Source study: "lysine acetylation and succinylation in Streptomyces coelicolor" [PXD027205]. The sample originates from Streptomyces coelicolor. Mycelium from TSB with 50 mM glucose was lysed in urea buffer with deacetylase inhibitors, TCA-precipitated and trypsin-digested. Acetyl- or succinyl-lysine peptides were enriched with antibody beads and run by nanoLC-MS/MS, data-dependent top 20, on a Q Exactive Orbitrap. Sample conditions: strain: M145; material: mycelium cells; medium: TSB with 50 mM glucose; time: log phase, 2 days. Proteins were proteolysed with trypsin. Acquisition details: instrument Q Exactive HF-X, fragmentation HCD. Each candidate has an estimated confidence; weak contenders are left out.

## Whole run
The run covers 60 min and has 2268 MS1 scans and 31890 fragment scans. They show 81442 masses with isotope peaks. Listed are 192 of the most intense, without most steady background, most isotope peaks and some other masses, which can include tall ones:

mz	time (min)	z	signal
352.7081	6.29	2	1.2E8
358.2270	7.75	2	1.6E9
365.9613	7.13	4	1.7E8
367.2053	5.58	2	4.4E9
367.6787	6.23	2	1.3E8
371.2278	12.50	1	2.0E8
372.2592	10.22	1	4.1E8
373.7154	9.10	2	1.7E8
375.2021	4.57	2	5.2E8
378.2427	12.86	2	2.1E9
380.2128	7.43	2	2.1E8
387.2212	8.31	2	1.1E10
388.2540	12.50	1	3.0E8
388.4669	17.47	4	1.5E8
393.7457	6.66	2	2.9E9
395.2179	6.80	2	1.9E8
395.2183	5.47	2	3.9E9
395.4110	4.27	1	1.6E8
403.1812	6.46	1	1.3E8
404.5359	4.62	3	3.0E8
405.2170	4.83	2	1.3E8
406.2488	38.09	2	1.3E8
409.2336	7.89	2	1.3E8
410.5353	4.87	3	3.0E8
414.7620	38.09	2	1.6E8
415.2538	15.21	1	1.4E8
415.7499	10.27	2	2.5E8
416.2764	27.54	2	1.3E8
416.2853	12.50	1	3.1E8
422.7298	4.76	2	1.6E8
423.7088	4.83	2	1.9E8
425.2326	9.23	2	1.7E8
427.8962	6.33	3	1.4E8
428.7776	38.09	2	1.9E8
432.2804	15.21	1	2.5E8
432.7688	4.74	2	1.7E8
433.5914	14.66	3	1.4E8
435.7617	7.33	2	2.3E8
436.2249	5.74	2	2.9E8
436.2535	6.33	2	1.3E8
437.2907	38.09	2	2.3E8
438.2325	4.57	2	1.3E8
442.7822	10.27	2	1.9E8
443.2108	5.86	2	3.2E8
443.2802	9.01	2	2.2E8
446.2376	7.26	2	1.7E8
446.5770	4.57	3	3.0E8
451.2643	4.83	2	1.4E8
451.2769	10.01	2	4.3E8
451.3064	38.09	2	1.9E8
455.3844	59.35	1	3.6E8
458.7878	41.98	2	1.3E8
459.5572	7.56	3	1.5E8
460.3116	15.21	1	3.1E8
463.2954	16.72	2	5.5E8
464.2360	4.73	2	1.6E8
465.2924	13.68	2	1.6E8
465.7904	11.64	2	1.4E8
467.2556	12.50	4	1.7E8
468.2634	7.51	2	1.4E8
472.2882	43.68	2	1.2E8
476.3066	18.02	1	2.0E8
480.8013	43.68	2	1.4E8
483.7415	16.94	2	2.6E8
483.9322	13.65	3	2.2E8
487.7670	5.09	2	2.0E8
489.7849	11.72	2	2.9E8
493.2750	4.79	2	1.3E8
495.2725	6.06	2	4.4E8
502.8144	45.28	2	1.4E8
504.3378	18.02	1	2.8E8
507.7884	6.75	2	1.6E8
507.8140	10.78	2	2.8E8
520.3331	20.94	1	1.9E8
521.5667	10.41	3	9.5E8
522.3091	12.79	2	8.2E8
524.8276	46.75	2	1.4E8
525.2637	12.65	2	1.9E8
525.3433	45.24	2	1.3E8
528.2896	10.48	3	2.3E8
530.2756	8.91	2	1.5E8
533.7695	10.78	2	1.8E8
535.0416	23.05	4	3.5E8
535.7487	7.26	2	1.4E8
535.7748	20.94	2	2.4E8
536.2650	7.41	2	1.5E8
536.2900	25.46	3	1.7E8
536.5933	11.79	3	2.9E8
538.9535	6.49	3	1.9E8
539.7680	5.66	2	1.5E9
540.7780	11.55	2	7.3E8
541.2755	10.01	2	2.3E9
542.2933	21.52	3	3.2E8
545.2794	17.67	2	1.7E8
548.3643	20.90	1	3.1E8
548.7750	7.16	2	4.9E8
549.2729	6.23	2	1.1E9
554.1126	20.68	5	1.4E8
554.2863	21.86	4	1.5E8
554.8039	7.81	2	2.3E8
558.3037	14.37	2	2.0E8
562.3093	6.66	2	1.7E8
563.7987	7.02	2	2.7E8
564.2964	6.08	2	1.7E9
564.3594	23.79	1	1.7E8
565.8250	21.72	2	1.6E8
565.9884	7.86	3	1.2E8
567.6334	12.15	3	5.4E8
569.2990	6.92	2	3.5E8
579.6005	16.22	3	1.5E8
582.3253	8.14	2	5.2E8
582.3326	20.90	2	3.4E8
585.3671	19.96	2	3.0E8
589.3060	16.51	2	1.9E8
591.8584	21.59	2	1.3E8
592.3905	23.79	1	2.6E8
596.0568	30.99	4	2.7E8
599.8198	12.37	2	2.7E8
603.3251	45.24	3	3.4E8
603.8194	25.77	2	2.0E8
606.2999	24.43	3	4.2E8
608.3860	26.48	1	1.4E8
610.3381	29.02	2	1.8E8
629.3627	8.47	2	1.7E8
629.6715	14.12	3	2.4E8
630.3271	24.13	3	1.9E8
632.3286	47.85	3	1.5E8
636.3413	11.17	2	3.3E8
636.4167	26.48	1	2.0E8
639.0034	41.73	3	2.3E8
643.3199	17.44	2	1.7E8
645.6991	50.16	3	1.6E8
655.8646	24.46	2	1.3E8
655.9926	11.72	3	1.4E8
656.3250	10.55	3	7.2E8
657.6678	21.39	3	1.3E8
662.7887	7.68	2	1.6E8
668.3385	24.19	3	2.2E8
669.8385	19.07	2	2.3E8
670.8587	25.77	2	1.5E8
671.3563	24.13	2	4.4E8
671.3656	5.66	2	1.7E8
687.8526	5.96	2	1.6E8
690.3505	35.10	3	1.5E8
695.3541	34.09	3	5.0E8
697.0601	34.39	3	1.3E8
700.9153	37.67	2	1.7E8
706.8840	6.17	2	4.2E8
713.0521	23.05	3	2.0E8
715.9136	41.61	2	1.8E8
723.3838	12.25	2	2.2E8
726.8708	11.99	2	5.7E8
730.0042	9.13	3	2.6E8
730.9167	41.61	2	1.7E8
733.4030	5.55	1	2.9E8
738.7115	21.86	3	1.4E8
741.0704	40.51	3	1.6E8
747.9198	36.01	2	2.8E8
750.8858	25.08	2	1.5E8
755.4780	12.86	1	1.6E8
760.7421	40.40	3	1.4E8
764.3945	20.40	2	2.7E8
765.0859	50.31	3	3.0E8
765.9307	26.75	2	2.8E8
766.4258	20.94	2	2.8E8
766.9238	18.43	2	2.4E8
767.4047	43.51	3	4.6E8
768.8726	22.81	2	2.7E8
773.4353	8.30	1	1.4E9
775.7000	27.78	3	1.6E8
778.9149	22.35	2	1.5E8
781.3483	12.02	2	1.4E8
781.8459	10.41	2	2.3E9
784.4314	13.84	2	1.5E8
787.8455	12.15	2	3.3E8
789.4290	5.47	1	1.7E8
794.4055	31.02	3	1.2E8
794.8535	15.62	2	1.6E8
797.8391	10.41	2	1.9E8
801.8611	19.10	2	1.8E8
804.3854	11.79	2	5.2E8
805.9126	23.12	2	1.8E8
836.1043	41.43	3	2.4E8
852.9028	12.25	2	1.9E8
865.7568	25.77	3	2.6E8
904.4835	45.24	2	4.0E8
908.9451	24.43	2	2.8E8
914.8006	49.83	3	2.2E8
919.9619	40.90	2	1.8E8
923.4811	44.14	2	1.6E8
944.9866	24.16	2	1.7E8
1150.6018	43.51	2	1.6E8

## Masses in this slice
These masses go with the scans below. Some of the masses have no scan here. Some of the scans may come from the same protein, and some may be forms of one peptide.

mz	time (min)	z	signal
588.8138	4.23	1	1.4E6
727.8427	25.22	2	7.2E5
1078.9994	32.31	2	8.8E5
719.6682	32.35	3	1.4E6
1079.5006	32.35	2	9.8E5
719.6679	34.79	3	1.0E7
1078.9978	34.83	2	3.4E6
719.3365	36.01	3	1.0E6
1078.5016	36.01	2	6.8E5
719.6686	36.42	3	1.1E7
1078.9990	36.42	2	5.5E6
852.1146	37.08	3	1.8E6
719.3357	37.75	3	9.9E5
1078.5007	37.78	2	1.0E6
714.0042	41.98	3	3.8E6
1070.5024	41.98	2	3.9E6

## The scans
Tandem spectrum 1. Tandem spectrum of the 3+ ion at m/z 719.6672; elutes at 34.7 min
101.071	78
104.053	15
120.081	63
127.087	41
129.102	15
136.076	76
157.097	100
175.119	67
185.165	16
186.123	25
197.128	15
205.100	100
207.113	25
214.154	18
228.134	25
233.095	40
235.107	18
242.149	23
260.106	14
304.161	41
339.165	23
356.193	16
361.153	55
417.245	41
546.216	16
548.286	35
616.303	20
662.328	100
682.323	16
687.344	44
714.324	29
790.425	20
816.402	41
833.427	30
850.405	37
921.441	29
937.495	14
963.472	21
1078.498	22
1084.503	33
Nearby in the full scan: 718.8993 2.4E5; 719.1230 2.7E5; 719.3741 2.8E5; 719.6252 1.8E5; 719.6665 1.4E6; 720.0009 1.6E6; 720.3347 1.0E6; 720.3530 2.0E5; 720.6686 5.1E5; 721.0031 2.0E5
Peaks accounted for: {"101.071": "immonium Q", "104.053": "immonium M", "120.081": "immonium F", "129.102": "int(VG-CO)", "157.097": "int(VG)", "175.119": "y1", "205.100": "a2", "214.154": "int(QL-CO)", "228.134": "int(LN)", "233.095": "b2", "242.149": "int(QL)", "260.106": "int(MQ)", "304.161": "y2", "356.193": "int(QLN)", "361.153": "b3", "417.245": "y3", "548.286": "y4", "662.328": "y5", "687.344": "b6", "816.402": "y6-NH3", "833.427": "y6", "963.472": "y7-NH3", "1078.498": "y8-NH3"}
Matches:
* TMQLNVGGNM(+15.99)DFK(+43.01)NMLER | very likely

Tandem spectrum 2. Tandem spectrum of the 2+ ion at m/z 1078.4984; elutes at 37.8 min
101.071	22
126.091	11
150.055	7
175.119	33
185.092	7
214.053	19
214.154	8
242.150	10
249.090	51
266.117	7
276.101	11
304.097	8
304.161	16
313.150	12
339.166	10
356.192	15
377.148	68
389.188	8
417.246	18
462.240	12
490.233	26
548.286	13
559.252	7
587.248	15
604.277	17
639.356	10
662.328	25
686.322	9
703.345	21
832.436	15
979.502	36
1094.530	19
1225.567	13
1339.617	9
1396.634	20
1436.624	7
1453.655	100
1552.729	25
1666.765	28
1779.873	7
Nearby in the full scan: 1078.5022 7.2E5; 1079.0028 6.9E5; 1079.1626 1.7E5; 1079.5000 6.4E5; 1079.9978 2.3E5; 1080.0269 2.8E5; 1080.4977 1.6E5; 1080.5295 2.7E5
Compared with scan 1, the neutral mass is about 1.00 Da lighter. Shared peaks include scan 1's y1, y2, y3, y4 and y5. Moved by the same mass: that scan's y6 to 832.436.
Peaks accounted for: {"101.071": "immonium Q", "126.091": "immonium K(ac)-NH3", "175.119": "y1", "185.092": "b2-CH4SO", "214.154": "int(QL-CO)", "242.150": "int(QL)", "249.090": "b2", "276.101": "int(M(+15.99)Q)", "304.161": "y2", "313.150": "b3-CH4SO", "356.192": "int(QLN)", "377.148": "b3", "389.188": "int(M(+15.99)QL)", "417.246": "y3", "462.240": "a4", "490.233": "b4", "548.286": "y4", "587.248": "b5-NH3", "604.277": "b5", "662.328": "y5", "686.322": "b6-NH3", "703.345": "b6", "832.436": "y6", "979.502": "y7", "1094.530": "y8", "1225.567": "y9", "1339.617": "y10", "1396.634": "y11", "1436.624": "y12-NH3", "1453.655": "y12", "1552.729": "y13", "1666.765": "y14"}
Matches:
* TM(+15.99)QLNVGGNMDFK(+42.01)NMLER | near certain

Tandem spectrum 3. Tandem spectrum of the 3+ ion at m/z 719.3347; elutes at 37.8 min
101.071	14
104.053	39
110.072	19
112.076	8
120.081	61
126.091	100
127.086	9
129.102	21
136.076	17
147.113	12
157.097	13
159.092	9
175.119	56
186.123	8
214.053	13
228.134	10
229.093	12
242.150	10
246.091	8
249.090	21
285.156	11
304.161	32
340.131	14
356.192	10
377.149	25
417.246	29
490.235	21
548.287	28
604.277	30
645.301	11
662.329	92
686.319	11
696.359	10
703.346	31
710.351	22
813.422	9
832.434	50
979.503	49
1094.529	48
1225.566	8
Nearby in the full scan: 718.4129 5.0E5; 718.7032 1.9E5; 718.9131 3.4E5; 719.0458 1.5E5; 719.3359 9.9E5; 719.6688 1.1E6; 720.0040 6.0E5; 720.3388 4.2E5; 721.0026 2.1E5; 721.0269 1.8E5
The same neutral mass as scan 2, in a different charge state and at about the same time. Shared peaks include that scan's y2, y3, y4, y5, y6, y7, y8 and y9.
Peaks accounted for: {"101.071": "immonium Q", "104.053": "immonium M", "120.081": "immonium F", "126.091": "immonium K(ac)-NH3", "129.102": "int(VG-CO)", "157.097": "int(VG)", "175.119": "y1", "228.134": "int(LN)", "229.093": "int(GGN)", "242.150": "int(QL)", "246.091": "int(NM)", "249.090": "b2", "285.156": "int(K(+42.01)N)", "304.161": "y2", "356.192": "int(QLN)", "377.149": "b3", "417.246": "y3", "490.235": "b4", "548.287": "y4", "604.277": "b5", "645.301": "y5-NH3", "662.329": "y5", "686.319": "b6-NH3", "703.346": "b6", "832.434": "y6", "979.503": "y7", "1094.529": "y8", "1225.566": "y9"}
Matches:
* TM(+15.99)QLNVGGNMDFK(+42.01)NMLER | near certain

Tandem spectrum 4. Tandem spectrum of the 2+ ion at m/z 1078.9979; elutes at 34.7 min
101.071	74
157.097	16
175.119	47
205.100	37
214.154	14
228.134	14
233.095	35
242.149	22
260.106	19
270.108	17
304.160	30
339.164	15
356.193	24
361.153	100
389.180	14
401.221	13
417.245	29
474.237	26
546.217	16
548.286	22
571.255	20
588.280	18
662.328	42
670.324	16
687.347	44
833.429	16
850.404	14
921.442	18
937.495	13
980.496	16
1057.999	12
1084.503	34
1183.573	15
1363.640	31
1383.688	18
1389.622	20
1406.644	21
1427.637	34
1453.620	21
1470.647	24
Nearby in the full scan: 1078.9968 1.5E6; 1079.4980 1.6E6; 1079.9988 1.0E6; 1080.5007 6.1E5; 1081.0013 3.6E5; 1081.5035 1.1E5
The same neutral mass as scan 1, in a different charge state and at about the same time. The peaks in common include scan 1's b3, b6, y1, y2, y3, y4, y5 and y6.
Peaks accounted for: {"101.071": "immonium Q", "157.097": "int(VG)", "175.119": "y1", "205.100": "a2", "214.154": "int(QL-CO)", "228.134": "int(LN)", "233.095": "b2", "242.149": "int(QL)", "260.106": "int(MQ)", "304.160": "y2", "356.193": "int(QLN)", "361.153": "b3", "417.245": "y3", "474.237": "b4", "548.286": "y4", "571.255": "b5-NH3", "588.280": "b5", "662.328": "y5", "670.324": "b6-NH3", "687.347": "b6", "833.429": "y6", "980.496": "y7", "1406.644": "y12-CH4SO", "1453.620": "y12-NH3", "1470.647": "y12"}
Matches:
* TMQLNVGGNM(+15.99)DFK(+43.01)NMLER | very likely

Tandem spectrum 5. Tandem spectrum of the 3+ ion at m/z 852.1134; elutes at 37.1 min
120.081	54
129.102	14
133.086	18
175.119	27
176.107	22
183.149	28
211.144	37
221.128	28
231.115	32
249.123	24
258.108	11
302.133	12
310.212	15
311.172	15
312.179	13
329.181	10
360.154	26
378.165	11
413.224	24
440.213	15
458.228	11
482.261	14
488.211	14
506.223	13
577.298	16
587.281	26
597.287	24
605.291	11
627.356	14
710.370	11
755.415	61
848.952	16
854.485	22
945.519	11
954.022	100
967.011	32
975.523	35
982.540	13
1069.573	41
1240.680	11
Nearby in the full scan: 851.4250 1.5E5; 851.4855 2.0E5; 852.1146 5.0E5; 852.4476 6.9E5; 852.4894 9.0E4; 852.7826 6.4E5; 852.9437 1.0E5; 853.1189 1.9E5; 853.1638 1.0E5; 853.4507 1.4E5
Peaks accounted for: {"120.081": "immonium F", "175.119": "y1", "183.149": "int(PI-CO)", "211.144": "int(PI)", "221.128": "a2", "231.115": "b2-H2O", "249.123": "b2", "258.108": "int(EAG)", "302.133": "int(TEA)", "310.212": "int(VPI)", "312.179": "y2", "329.181": "int(VGAT)", "360.154": "b3-H2O", "378.165": "b3", "413.224": "y3", "482.261": "int(PIVGD)", "488.211": "b5-H2O", "506.223": "b5", "577.298": "a6", "587.281": "b6-H2O", "597.287": "int(PIVGDD)", "605.291": "b6", "627.356": "y5", "755.415": "y7", "854.485": "y8", "967.011": "y18-NH3²⁺", "975.523": "y18²⁺", "982.540": "y9", "1069.573": "y10", "1240.680": "y11"}
Matches:
* FTEAGVPIVGDDIK(+43.01)SQVGATITHR | very likely

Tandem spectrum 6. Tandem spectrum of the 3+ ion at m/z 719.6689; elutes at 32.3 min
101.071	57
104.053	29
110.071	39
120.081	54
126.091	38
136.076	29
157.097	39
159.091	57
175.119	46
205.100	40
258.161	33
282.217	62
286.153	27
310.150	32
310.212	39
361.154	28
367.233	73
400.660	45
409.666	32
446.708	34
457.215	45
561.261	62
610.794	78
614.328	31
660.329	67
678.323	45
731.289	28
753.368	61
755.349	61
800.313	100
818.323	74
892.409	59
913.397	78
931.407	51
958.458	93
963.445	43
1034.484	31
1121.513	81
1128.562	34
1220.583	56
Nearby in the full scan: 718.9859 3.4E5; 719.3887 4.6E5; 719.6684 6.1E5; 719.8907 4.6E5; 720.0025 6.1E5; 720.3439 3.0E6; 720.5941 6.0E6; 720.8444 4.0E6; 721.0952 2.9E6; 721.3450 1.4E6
Peaks accounted for: {"101.071": "immonium Q", "104.053": "immonium M", "120.081": "immonium F", "175.119": "y1", "205.100": "a2", "286.153": "y2-H2O", "361.154": "b3", "457.215": "b4-NH3", "614.328": "y5-CH4SO", "678.323": "y5"}
Matches:
* TMQLNVGGNMDFK(+43.01)NM(+15.99)LER | long shot

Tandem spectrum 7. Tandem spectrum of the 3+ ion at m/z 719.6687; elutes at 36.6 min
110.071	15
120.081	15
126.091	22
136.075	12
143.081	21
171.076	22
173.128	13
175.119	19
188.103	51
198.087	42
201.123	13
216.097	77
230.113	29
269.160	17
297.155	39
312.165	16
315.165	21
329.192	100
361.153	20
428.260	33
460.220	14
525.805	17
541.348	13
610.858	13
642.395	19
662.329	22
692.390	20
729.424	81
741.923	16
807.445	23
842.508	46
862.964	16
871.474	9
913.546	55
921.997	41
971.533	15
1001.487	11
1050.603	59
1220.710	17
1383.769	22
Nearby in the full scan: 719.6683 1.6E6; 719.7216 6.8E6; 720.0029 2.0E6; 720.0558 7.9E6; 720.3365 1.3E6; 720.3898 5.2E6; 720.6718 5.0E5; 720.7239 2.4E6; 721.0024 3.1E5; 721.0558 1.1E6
Peaks accounted for: nothing assigned
Matches: unassigned

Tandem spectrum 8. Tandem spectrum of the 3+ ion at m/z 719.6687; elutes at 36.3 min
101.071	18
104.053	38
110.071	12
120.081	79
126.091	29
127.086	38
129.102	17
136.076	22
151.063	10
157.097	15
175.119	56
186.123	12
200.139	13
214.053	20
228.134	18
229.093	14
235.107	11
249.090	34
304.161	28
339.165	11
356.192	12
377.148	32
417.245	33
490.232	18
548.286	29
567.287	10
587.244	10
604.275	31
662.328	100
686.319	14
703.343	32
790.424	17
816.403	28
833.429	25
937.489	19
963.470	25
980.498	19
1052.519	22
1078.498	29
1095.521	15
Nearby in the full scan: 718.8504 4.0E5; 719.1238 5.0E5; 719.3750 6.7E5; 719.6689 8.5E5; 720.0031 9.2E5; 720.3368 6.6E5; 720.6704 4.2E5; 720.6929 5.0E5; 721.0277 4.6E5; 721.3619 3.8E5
The same neutral mass as scan 4, at another charge, but 2 min later. A modification may sit on another residue here, which would move the fragments between the two sites. Recurring here: that scan's y1, y2, y3, y4, y5, y6 and y7.
Peaks accounted for: {"101.071": "immonium Q", "104.053": "immonium M", "120.081": "immonium F", "129.102": "int(VG-CO)", "157.097": "int(VG)", "175.119": "y1", "200.139": "int(LN-CO)", "228.134": "int(LN)", "229.093": "int(GGN)", "249.090": "b2", "304.161": "y2", "356.192": "int(QLN)", "377.148": "b3", "417.245": "y3", "490.232": "b4", "548.286": "y4", "587.244": "b5-NH3", "604.275": "b5", "662.328": "y5", "686.319": "b6-NH3", "703.343": "b6", "816.403": "y6-NH3", "833.429": "y6", "963.470": "y7-NH3", "980.498": "y7", "1078.498": "y8-NH3", "1095.521": "y8"}
Matches:
* TM(+15.99)QLNVGGNMDFK(+43.01)NMLER | very likely

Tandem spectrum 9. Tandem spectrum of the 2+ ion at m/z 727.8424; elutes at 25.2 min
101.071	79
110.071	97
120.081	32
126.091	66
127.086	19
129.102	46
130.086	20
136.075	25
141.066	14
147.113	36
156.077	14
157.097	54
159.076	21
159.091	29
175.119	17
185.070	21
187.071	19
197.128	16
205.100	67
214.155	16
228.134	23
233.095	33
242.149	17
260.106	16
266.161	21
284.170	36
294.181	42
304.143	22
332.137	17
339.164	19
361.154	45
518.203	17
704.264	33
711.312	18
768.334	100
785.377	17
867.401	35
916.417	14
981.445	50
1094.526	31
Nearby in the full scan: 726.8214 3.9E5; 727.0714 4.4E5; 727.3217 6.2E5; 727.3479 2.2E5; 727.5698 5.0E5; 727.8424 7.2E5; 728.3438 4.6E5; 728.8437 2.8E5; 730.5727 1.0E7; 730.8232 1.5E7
Compared with scan 4, the neutral mass is about 702.31 Da lighter. Recurring here: scan 4's b2 and b3. Moved by the same mass: that scan's y12 to 768.334 (y7 here).
Peaks accounted for: {"101.071": "immonium Q", "120.081": "immonium F", "129.102": "y1-H2O", "130.086": "y1-NH3", "147.113": "y1", "205.100": "a2", "233.095": "b2", "294.181": "y2", "361.154": "b3", "711.312": "y6", "768.334": "y7", "867.401": "y8", "981.445": "y9", "1094.526": "y10"}
Matches:
* TMQLNVGGNMDFK | near certain

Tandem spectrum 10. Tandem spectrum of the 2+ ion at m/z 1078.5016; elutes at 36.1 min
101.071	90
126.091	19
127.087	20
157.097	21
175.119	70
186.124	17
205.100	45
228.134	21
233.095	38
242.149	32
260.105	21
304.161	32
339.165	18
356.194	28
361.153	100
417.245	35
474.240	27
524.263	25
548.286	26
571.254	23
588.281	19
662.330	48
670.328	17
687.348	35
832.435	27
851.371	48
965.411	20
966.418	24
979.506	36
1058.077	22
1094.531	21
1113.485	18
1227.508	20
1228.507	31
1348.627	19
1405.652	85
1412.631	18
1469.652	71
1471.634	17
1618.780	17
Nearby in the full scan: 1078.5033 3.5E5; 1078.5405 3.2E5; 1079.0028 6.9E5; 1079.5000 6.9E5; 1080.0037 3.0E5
The same neutral mass as scan 3, in a different charge state, but 2 min earlier. A modification may sit on another residue here, which would move the fragments between the two sites. Shared peaks include that scan's y1, y2, y3, y4, y5, y6, y7 and y8.
Peaks accounted for: {"101.071": "immonium Q", "126.091": "immonium K(ac)-NH3", "157.097": "int(VG)", "175.119": "y1", "205.100": "a2", "228.134": "int(LN)", "233.095": "b2", "242.149": "int(QL)", "260.105": "int(MQ)", "304.161": "y2", "356.194": "int(QLN)", "361.153": "b3", "417.245": "y3", "474.240": "b4", "548.286": "y4", "571.254": "b5-NH3", "588.281": "b5", "662.330": "y5", "670.328": "b6-NH3", "687.348": "b6", "832.435": "y6", "979.506": "y7", "1094.531": "y8", "1348.627": "y11-CH4SO", "1405.652": "y12-CH4SO", "1412.631": "y11", "1469.652": "y12"}
Matches:
* TMQLNVGGNM(+15.99)DFK(+42.01)NMLER | near certain

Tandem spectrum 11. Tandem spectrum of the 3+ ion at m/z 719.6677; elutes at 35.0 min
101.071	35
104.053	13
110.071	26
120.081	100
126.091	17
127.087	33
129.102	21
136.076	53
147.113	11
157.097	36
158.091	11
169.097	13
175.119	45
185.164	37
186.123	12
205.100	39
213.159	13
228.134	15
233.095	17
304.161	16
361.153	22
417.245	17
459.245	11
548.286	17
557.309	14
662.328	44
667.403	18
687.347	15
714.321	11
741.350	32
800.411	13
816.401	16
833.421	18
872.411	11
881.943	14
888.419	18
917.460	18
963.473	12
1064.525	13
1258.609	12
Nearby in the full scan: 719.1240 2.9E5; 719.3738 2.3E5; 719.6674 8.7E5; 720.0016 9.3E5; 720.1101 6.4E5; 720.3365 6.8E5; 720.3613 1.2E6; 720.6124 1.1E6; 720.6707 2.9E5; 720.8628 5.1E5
The same neutral mass as scan 4, at another charge and at about the same time. Shared peaks include that scan's b3, b6, y1, y2, y3, y4, y5 and y6.
Peaks accounted for: {"101.071": "immonium Q", "104.053": "immonium M", "120.081": "immonium F", "129.102": "int(VG-CO)", "157.097": "int(VG)", "158.091": "y1-NH3", "175.119": "y1", "205.100": "a2", "228.134": "int(LN)", "233.095": "b2", "304.161": "y2", "361.153": "b3", "417.245": "y3", "548.286": "y4", "662.328": "y5", "687.347": "b6", "816.401": "y6-NH3", "833.421": "y6", "963.473": "y7-NH3"}
Matches:
* TMQLNVGGNM(+15.99)DFK(+43.01)NMLER | very likely

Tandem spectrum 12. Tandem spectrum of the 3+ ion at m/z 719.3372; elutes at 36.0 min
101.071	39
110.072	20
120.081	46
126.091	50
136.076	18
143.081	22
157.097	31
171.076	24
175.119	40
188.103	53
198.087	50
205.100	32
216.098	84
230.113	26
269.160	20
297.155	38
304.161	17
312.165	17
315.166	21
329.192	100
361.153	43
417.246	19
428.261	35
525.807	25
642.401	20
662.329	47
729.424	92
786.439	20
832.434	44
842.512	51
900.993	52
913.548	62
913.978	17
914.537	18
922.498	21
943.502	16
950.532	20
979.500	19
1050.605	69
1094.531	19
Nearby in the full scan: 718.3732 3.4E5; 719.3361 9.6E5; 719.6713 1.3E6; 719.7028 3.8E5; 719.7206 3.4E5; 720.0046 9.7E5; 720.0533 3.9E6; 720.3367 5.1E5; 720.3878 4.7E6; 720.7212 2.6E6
Same neutral mass as scan 10, at another charge and at about the same time. The peaks in common include scan 10's b3, y1, y2, y3, y5, y6, y7 and y8.
Peaks accounted for: {"101.071": "immonium Q", "120.081": "immonium F", "126.091": "immonium K(ac)-NH3", "175.119": "y1", "205.100": "a2", "304.161": "y2", "361.153": "b3", "417.246": "y3", "662.329": "y5", "832.434": "y6", "979.500": "y7", "1094.531": "y8"}
Matches:
* TMQLNVGGNM(+15.99)DFK(+42.01)NMLER | very likely

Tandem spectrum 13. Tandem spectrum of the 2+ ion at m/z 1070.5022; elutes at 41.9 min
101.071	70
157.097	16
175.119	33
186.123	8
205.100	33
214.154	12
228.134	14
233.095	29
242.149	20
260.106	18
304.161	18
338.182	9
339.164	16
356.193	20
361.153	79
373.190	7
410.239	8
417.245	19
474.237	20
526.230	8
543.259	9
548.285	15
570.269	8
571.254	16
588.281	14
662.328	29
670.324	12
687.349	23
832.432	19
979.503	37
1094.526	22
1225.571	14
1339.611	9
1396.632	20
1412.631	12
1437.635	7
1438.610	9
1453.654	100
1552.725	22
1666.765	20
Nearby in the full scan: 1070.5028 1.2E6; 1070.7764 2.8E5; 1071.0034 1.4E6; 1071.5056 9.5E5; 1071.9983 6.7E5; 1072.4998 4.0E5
Compared with scan 2, the neutral mass is about 15.99 Da lighter. Recurring here: scan 2's y7, y8, y9, y10, y11, y12, y13 and y14. Shifted by that mass: that scan's b2 to 233.095, b3 to 361.153, b4 to 474.237, b5 to 588.281, b6 to 687.349.
Peaks accounted for: {"101.071": "immonium Q", "157.097": "int(VG)", "175.119": "y1", "205.100": "a2", "214.154": "int(QL-CO)", "228.134": "int(LN)", "233.095": "b2", "242.149": "int(QL)", "260.106": "int(MQ)", "304.161": "y2", "356.193": "int(QLN)", "361.153": "b3", "373.190": "int(MQL)", "417.245": "y3", "474.237": "b4", "548.285": "y4", "570.269": "b5-H2O", "571.254": "b5-NH3", "588.281": "b5", "662.328": "y5", "670.324": "b6-NH3", "687.349": "b6", "832.432": "y6", "979.503": "y7", "1094.526": "y8", "1225.571": "y9", "1339.611": "y10", "1396.632": "y11", "1453.654": "y12", "1552.725": "y13", "1666.765": "y14"}
Matches:
* TMQLNVGGNMDFK(+42.01)NMLER | near certain

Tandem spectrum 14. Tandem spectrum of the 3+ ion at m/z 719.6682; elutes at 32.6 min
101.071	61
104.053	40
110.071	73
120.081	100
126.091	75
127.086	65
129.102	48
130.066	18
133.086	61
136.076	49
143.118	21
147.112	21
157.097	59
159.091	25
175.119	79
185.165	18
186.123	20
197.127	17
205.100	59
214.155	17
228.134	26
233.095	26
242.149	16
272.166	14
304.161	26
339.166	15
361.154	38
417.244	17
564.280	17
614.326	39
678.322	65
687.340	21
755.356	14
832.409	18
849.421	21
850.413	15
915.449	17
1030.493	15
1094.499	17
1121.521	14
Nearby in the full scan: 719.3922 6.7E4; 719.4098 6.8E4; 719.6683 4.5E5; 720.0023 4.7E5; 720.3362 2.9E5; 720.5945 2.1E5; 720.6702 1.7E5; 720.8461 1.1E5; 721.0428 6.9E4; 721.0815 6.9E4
Same precursor as scan 8, but 4 min earlier. A modification may sit on another residue here, which would move the fragments between the two sites. Shared peaks include that scan's y1, y2 and y3.
Peaks accounted for: {"101.071": "immonium Q", "104.053": "immonium M", "120.081": "immonium F", "129.102": "int(VG-CO)", "157.097": "int(VG)", "175.119": "y1", "205.100": "a2", "214.155": "int(QL-CO)", "228.134": "int(LN)", "233.095": "b2", "242.149": "int(QL)", "304.161": "y2", "361.154": "b3", "417.244": "y3", "564.280": "y4", "614.326": "y5-CH4SO", "678.322": "y5", "849.421": "y6", "1094.499": "y8-NH3"}
Matches:
* TMQLNVGGNMDFK(+43.01)NM(+15.99)LER | very likely

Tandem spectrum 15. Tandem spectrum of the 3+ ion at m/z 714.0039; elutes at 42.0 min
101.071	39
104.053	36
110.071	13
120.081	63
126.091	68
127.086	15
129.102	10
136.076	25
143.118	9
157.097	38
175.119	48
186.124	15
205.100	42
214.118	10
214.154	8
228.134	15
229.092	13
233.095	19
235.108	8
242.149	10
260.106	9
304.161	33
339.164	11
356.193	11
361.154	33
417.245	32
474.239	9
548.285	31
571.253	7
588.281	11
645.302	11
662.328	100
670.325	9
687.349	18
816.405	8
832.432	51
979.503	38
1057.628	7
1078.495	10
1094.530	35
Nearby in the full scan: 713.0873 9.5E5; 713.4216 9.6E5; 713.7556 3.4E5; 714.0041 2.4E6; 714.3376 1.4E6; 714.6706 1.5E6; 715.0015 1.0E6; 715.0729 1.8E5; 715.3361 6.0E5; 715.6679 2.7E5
The same neutral mass as scan 13, in a different charge state and at about the same time. The peaks in common include scan 13's y1, y2, y3, y4, y5, y6, y7 and y8.
Peaks accounted for: {"101.071": "immonium Q", "104.053": "immonium M", "120.081": "immonium F", "126.091": "immonium K(ac)-NH3", "129.102": "int(VG-CO)", "143.118": "immonium K(ac)", "157.097": "int(VG)", "175.119": "y1", "186.124": "int(NV-CO)", "205.100": "a2", "214.118": "int(NV)", "214.154": "int(QL-CO)", "228.134": "int(LN)", "229.092": "int(GGN)", "233.095": "b2", "242.149": "int(QL)", "260.106": "int(MQ)", "304.161": "y2", "356.193": "int(QLN)", "361.154": "b3", "417.245": "y3", "474.239": "b4", "548.285": "y4", "571.253": "b5-NH3", "588.281": "b5", "645.302": "y5-NH3", "662.328": "y5", "670.325": "b6-NH3", "687.349": "b6", "832.432": "y6", "979.503": "y7", "1094.530": "y8"}
Matches:
* TMQLNVGGNMDFK(+42.01)NMLER | near certain

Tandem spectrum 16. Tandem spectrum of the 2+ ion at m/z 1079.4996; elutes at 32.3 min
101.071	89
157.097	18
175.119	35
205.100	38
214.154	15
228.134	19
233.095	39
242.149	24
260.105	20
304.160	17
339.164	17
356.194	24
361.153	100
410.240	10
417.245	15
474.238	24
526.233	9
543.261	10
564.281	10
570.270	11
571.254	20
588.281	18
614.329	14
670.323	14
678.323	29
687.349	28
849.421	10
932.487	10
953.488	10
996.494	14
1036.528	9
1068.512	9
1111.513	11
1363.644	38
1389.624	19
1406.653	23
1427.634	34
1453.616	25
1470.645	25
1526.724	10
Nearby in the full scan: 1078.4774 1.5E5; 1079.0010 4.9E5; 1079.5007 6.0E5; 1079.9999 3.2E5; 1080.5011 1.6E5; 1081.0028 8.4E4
Peaks accounted for: {"101.071": "immonium Q", "157.097": "int(VG)", "175.119": "y1", "205.100": "a2", "214.154": "int(QL-CO)", "228.134": "int(LN)", "233.095": "b2", "242.149": "int(QL)", "260.105": "int(MQ)", "304.160": "y2", "356.194": "int(QLN)", "361.153": "b3", "417.245": "y3", "474.238": "b4", "564.281": "y4", "570.270": "b5-H2O", "571.254": "b5-NH3", "588.281": "b5", "670.323": "b6-NH3", "687.349": "b6", "849.421": "y6", "932.487": "y7-CH4SO", "996.494": "y7", "1111.513": "y8", "1453.616": "y12-NH3", "1470.645": "y12"}
Matches:
* TMQLNVGGNMDFK(+42.01)N(+0.98)M(+15.99)LER with an M+1 precursor | very likely

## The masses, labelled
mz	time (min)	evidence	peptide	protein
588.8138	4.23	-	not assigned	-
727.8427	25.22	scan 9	TMQLNVGGNMDFK	Myo-inositol-1-phosphate synthase GAPDH-like domain-containing protein (Q9X8T5)
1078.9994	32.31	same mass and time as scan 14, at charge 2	TMQLNVGGNMDFK(+43.01)NM(+15.99)LER	Myo-inositol-1-phosphate synthase GAPDH-like domain-containing protein (Q9X8T5)
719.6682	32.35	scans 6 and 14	TMQLNVGGNMDFK(+43.01)NM(+15.99)LER	Myo-inositol-1-phosphate synthase GAPDH-like domain-containing protein (Q9X8T5)
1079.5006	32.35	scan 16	TMQLNVGGNMDFK(+42.01)N(+0.98)M(+15.99)LER with an M+1 precursor	Myo-inositol-1-phosphate synthase GAPDH-like domain-containing protein (Q9X8T5)
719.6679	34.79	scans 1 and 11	TMQLNVGGNM(+15.99)DFK(+43.01)NMLER	Myo-inositol-1-phosphate synthase GAPDH-like domain-containing protein (Q9X8T5)
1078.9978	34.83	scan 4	TMQLNVGGNM(+15.99)DFK(+43.01)NMLER	Myo-inositol-1-phosphate synthase GAPDH-like domain-containing protein (Q9X8T5)
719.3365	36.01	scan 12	TMQLNVGGNM(+15.99)DFK(+42.01)NMLER	Myo-inositol-1-phosphate synthase GAPDH-like domain-containing protein (Q9X8T5)
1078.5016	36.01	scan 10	TMQLNVGGNM(+15.99)DFK(+42.01)NMLER	Myo-inositol-1-phosphate synthase GAPDH-like domain-containing protein (Q9X8T5)
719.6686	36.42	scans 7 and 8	TM(+15.99)QLNVGGNMDFK(+43.01)NMLER	Myo-inositol-1-phosphate synthase GAPDH-like domain-containing protein (Q9X8T5)
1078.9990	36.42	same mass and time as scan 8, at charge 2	TM(+15.99)QLNVGGNMDFK(+43.01)NMLER	Myo-inositol-1-phosphate synthase GAPDH-like domain-containing protein (Q9X8T5)
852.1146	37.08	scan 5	FTEAGVPIVGDDIK(+43.01)SQVGATITHR	Myo-inositol-1-phosphate synthase GAPDH-like domain-containing protein (Q9X8T5)
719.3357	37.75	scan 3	TM(+15.99)QLNVGGNMDFK(+42.01)NMLER	Myo-inositol-1-phosphate synthase GAPDH-like domain-containing protein (Q9X8T5)
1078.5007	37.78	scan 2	TM(+15.99)QLNVGGNMDFK(+42.01)NMLER	Myo-inositol-1-phosphate synthase GAPDH-like domain-containing protein (Q9X8T5)
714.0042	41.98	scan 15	TMQLNVGGNMDFK(+42.01)NMLER	Myo-inositol-1-phosphate synthase GAPDH-like domain-containing protein (Q9X8T5)
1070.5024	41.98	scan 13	TMQLNVGGNMDFK(+42.01)NMLER	Myo-inositol-1-phosphate synthase GAPDH-like domain-containing protein (Q9X8T5)

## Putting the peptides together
- Scans 1, 2, 3, 4, 5, 8, 9, 10, 11, 12, 13, 14, 15 and 16: 3 peptides of Myo-inositol-1-phosphate synthase GAPDH-like domain-containing protein (SCO3899, Q9X8T5). These scans cover residues 174-197 and 213-230 of its 360 residues. Scan 6 may belong here too.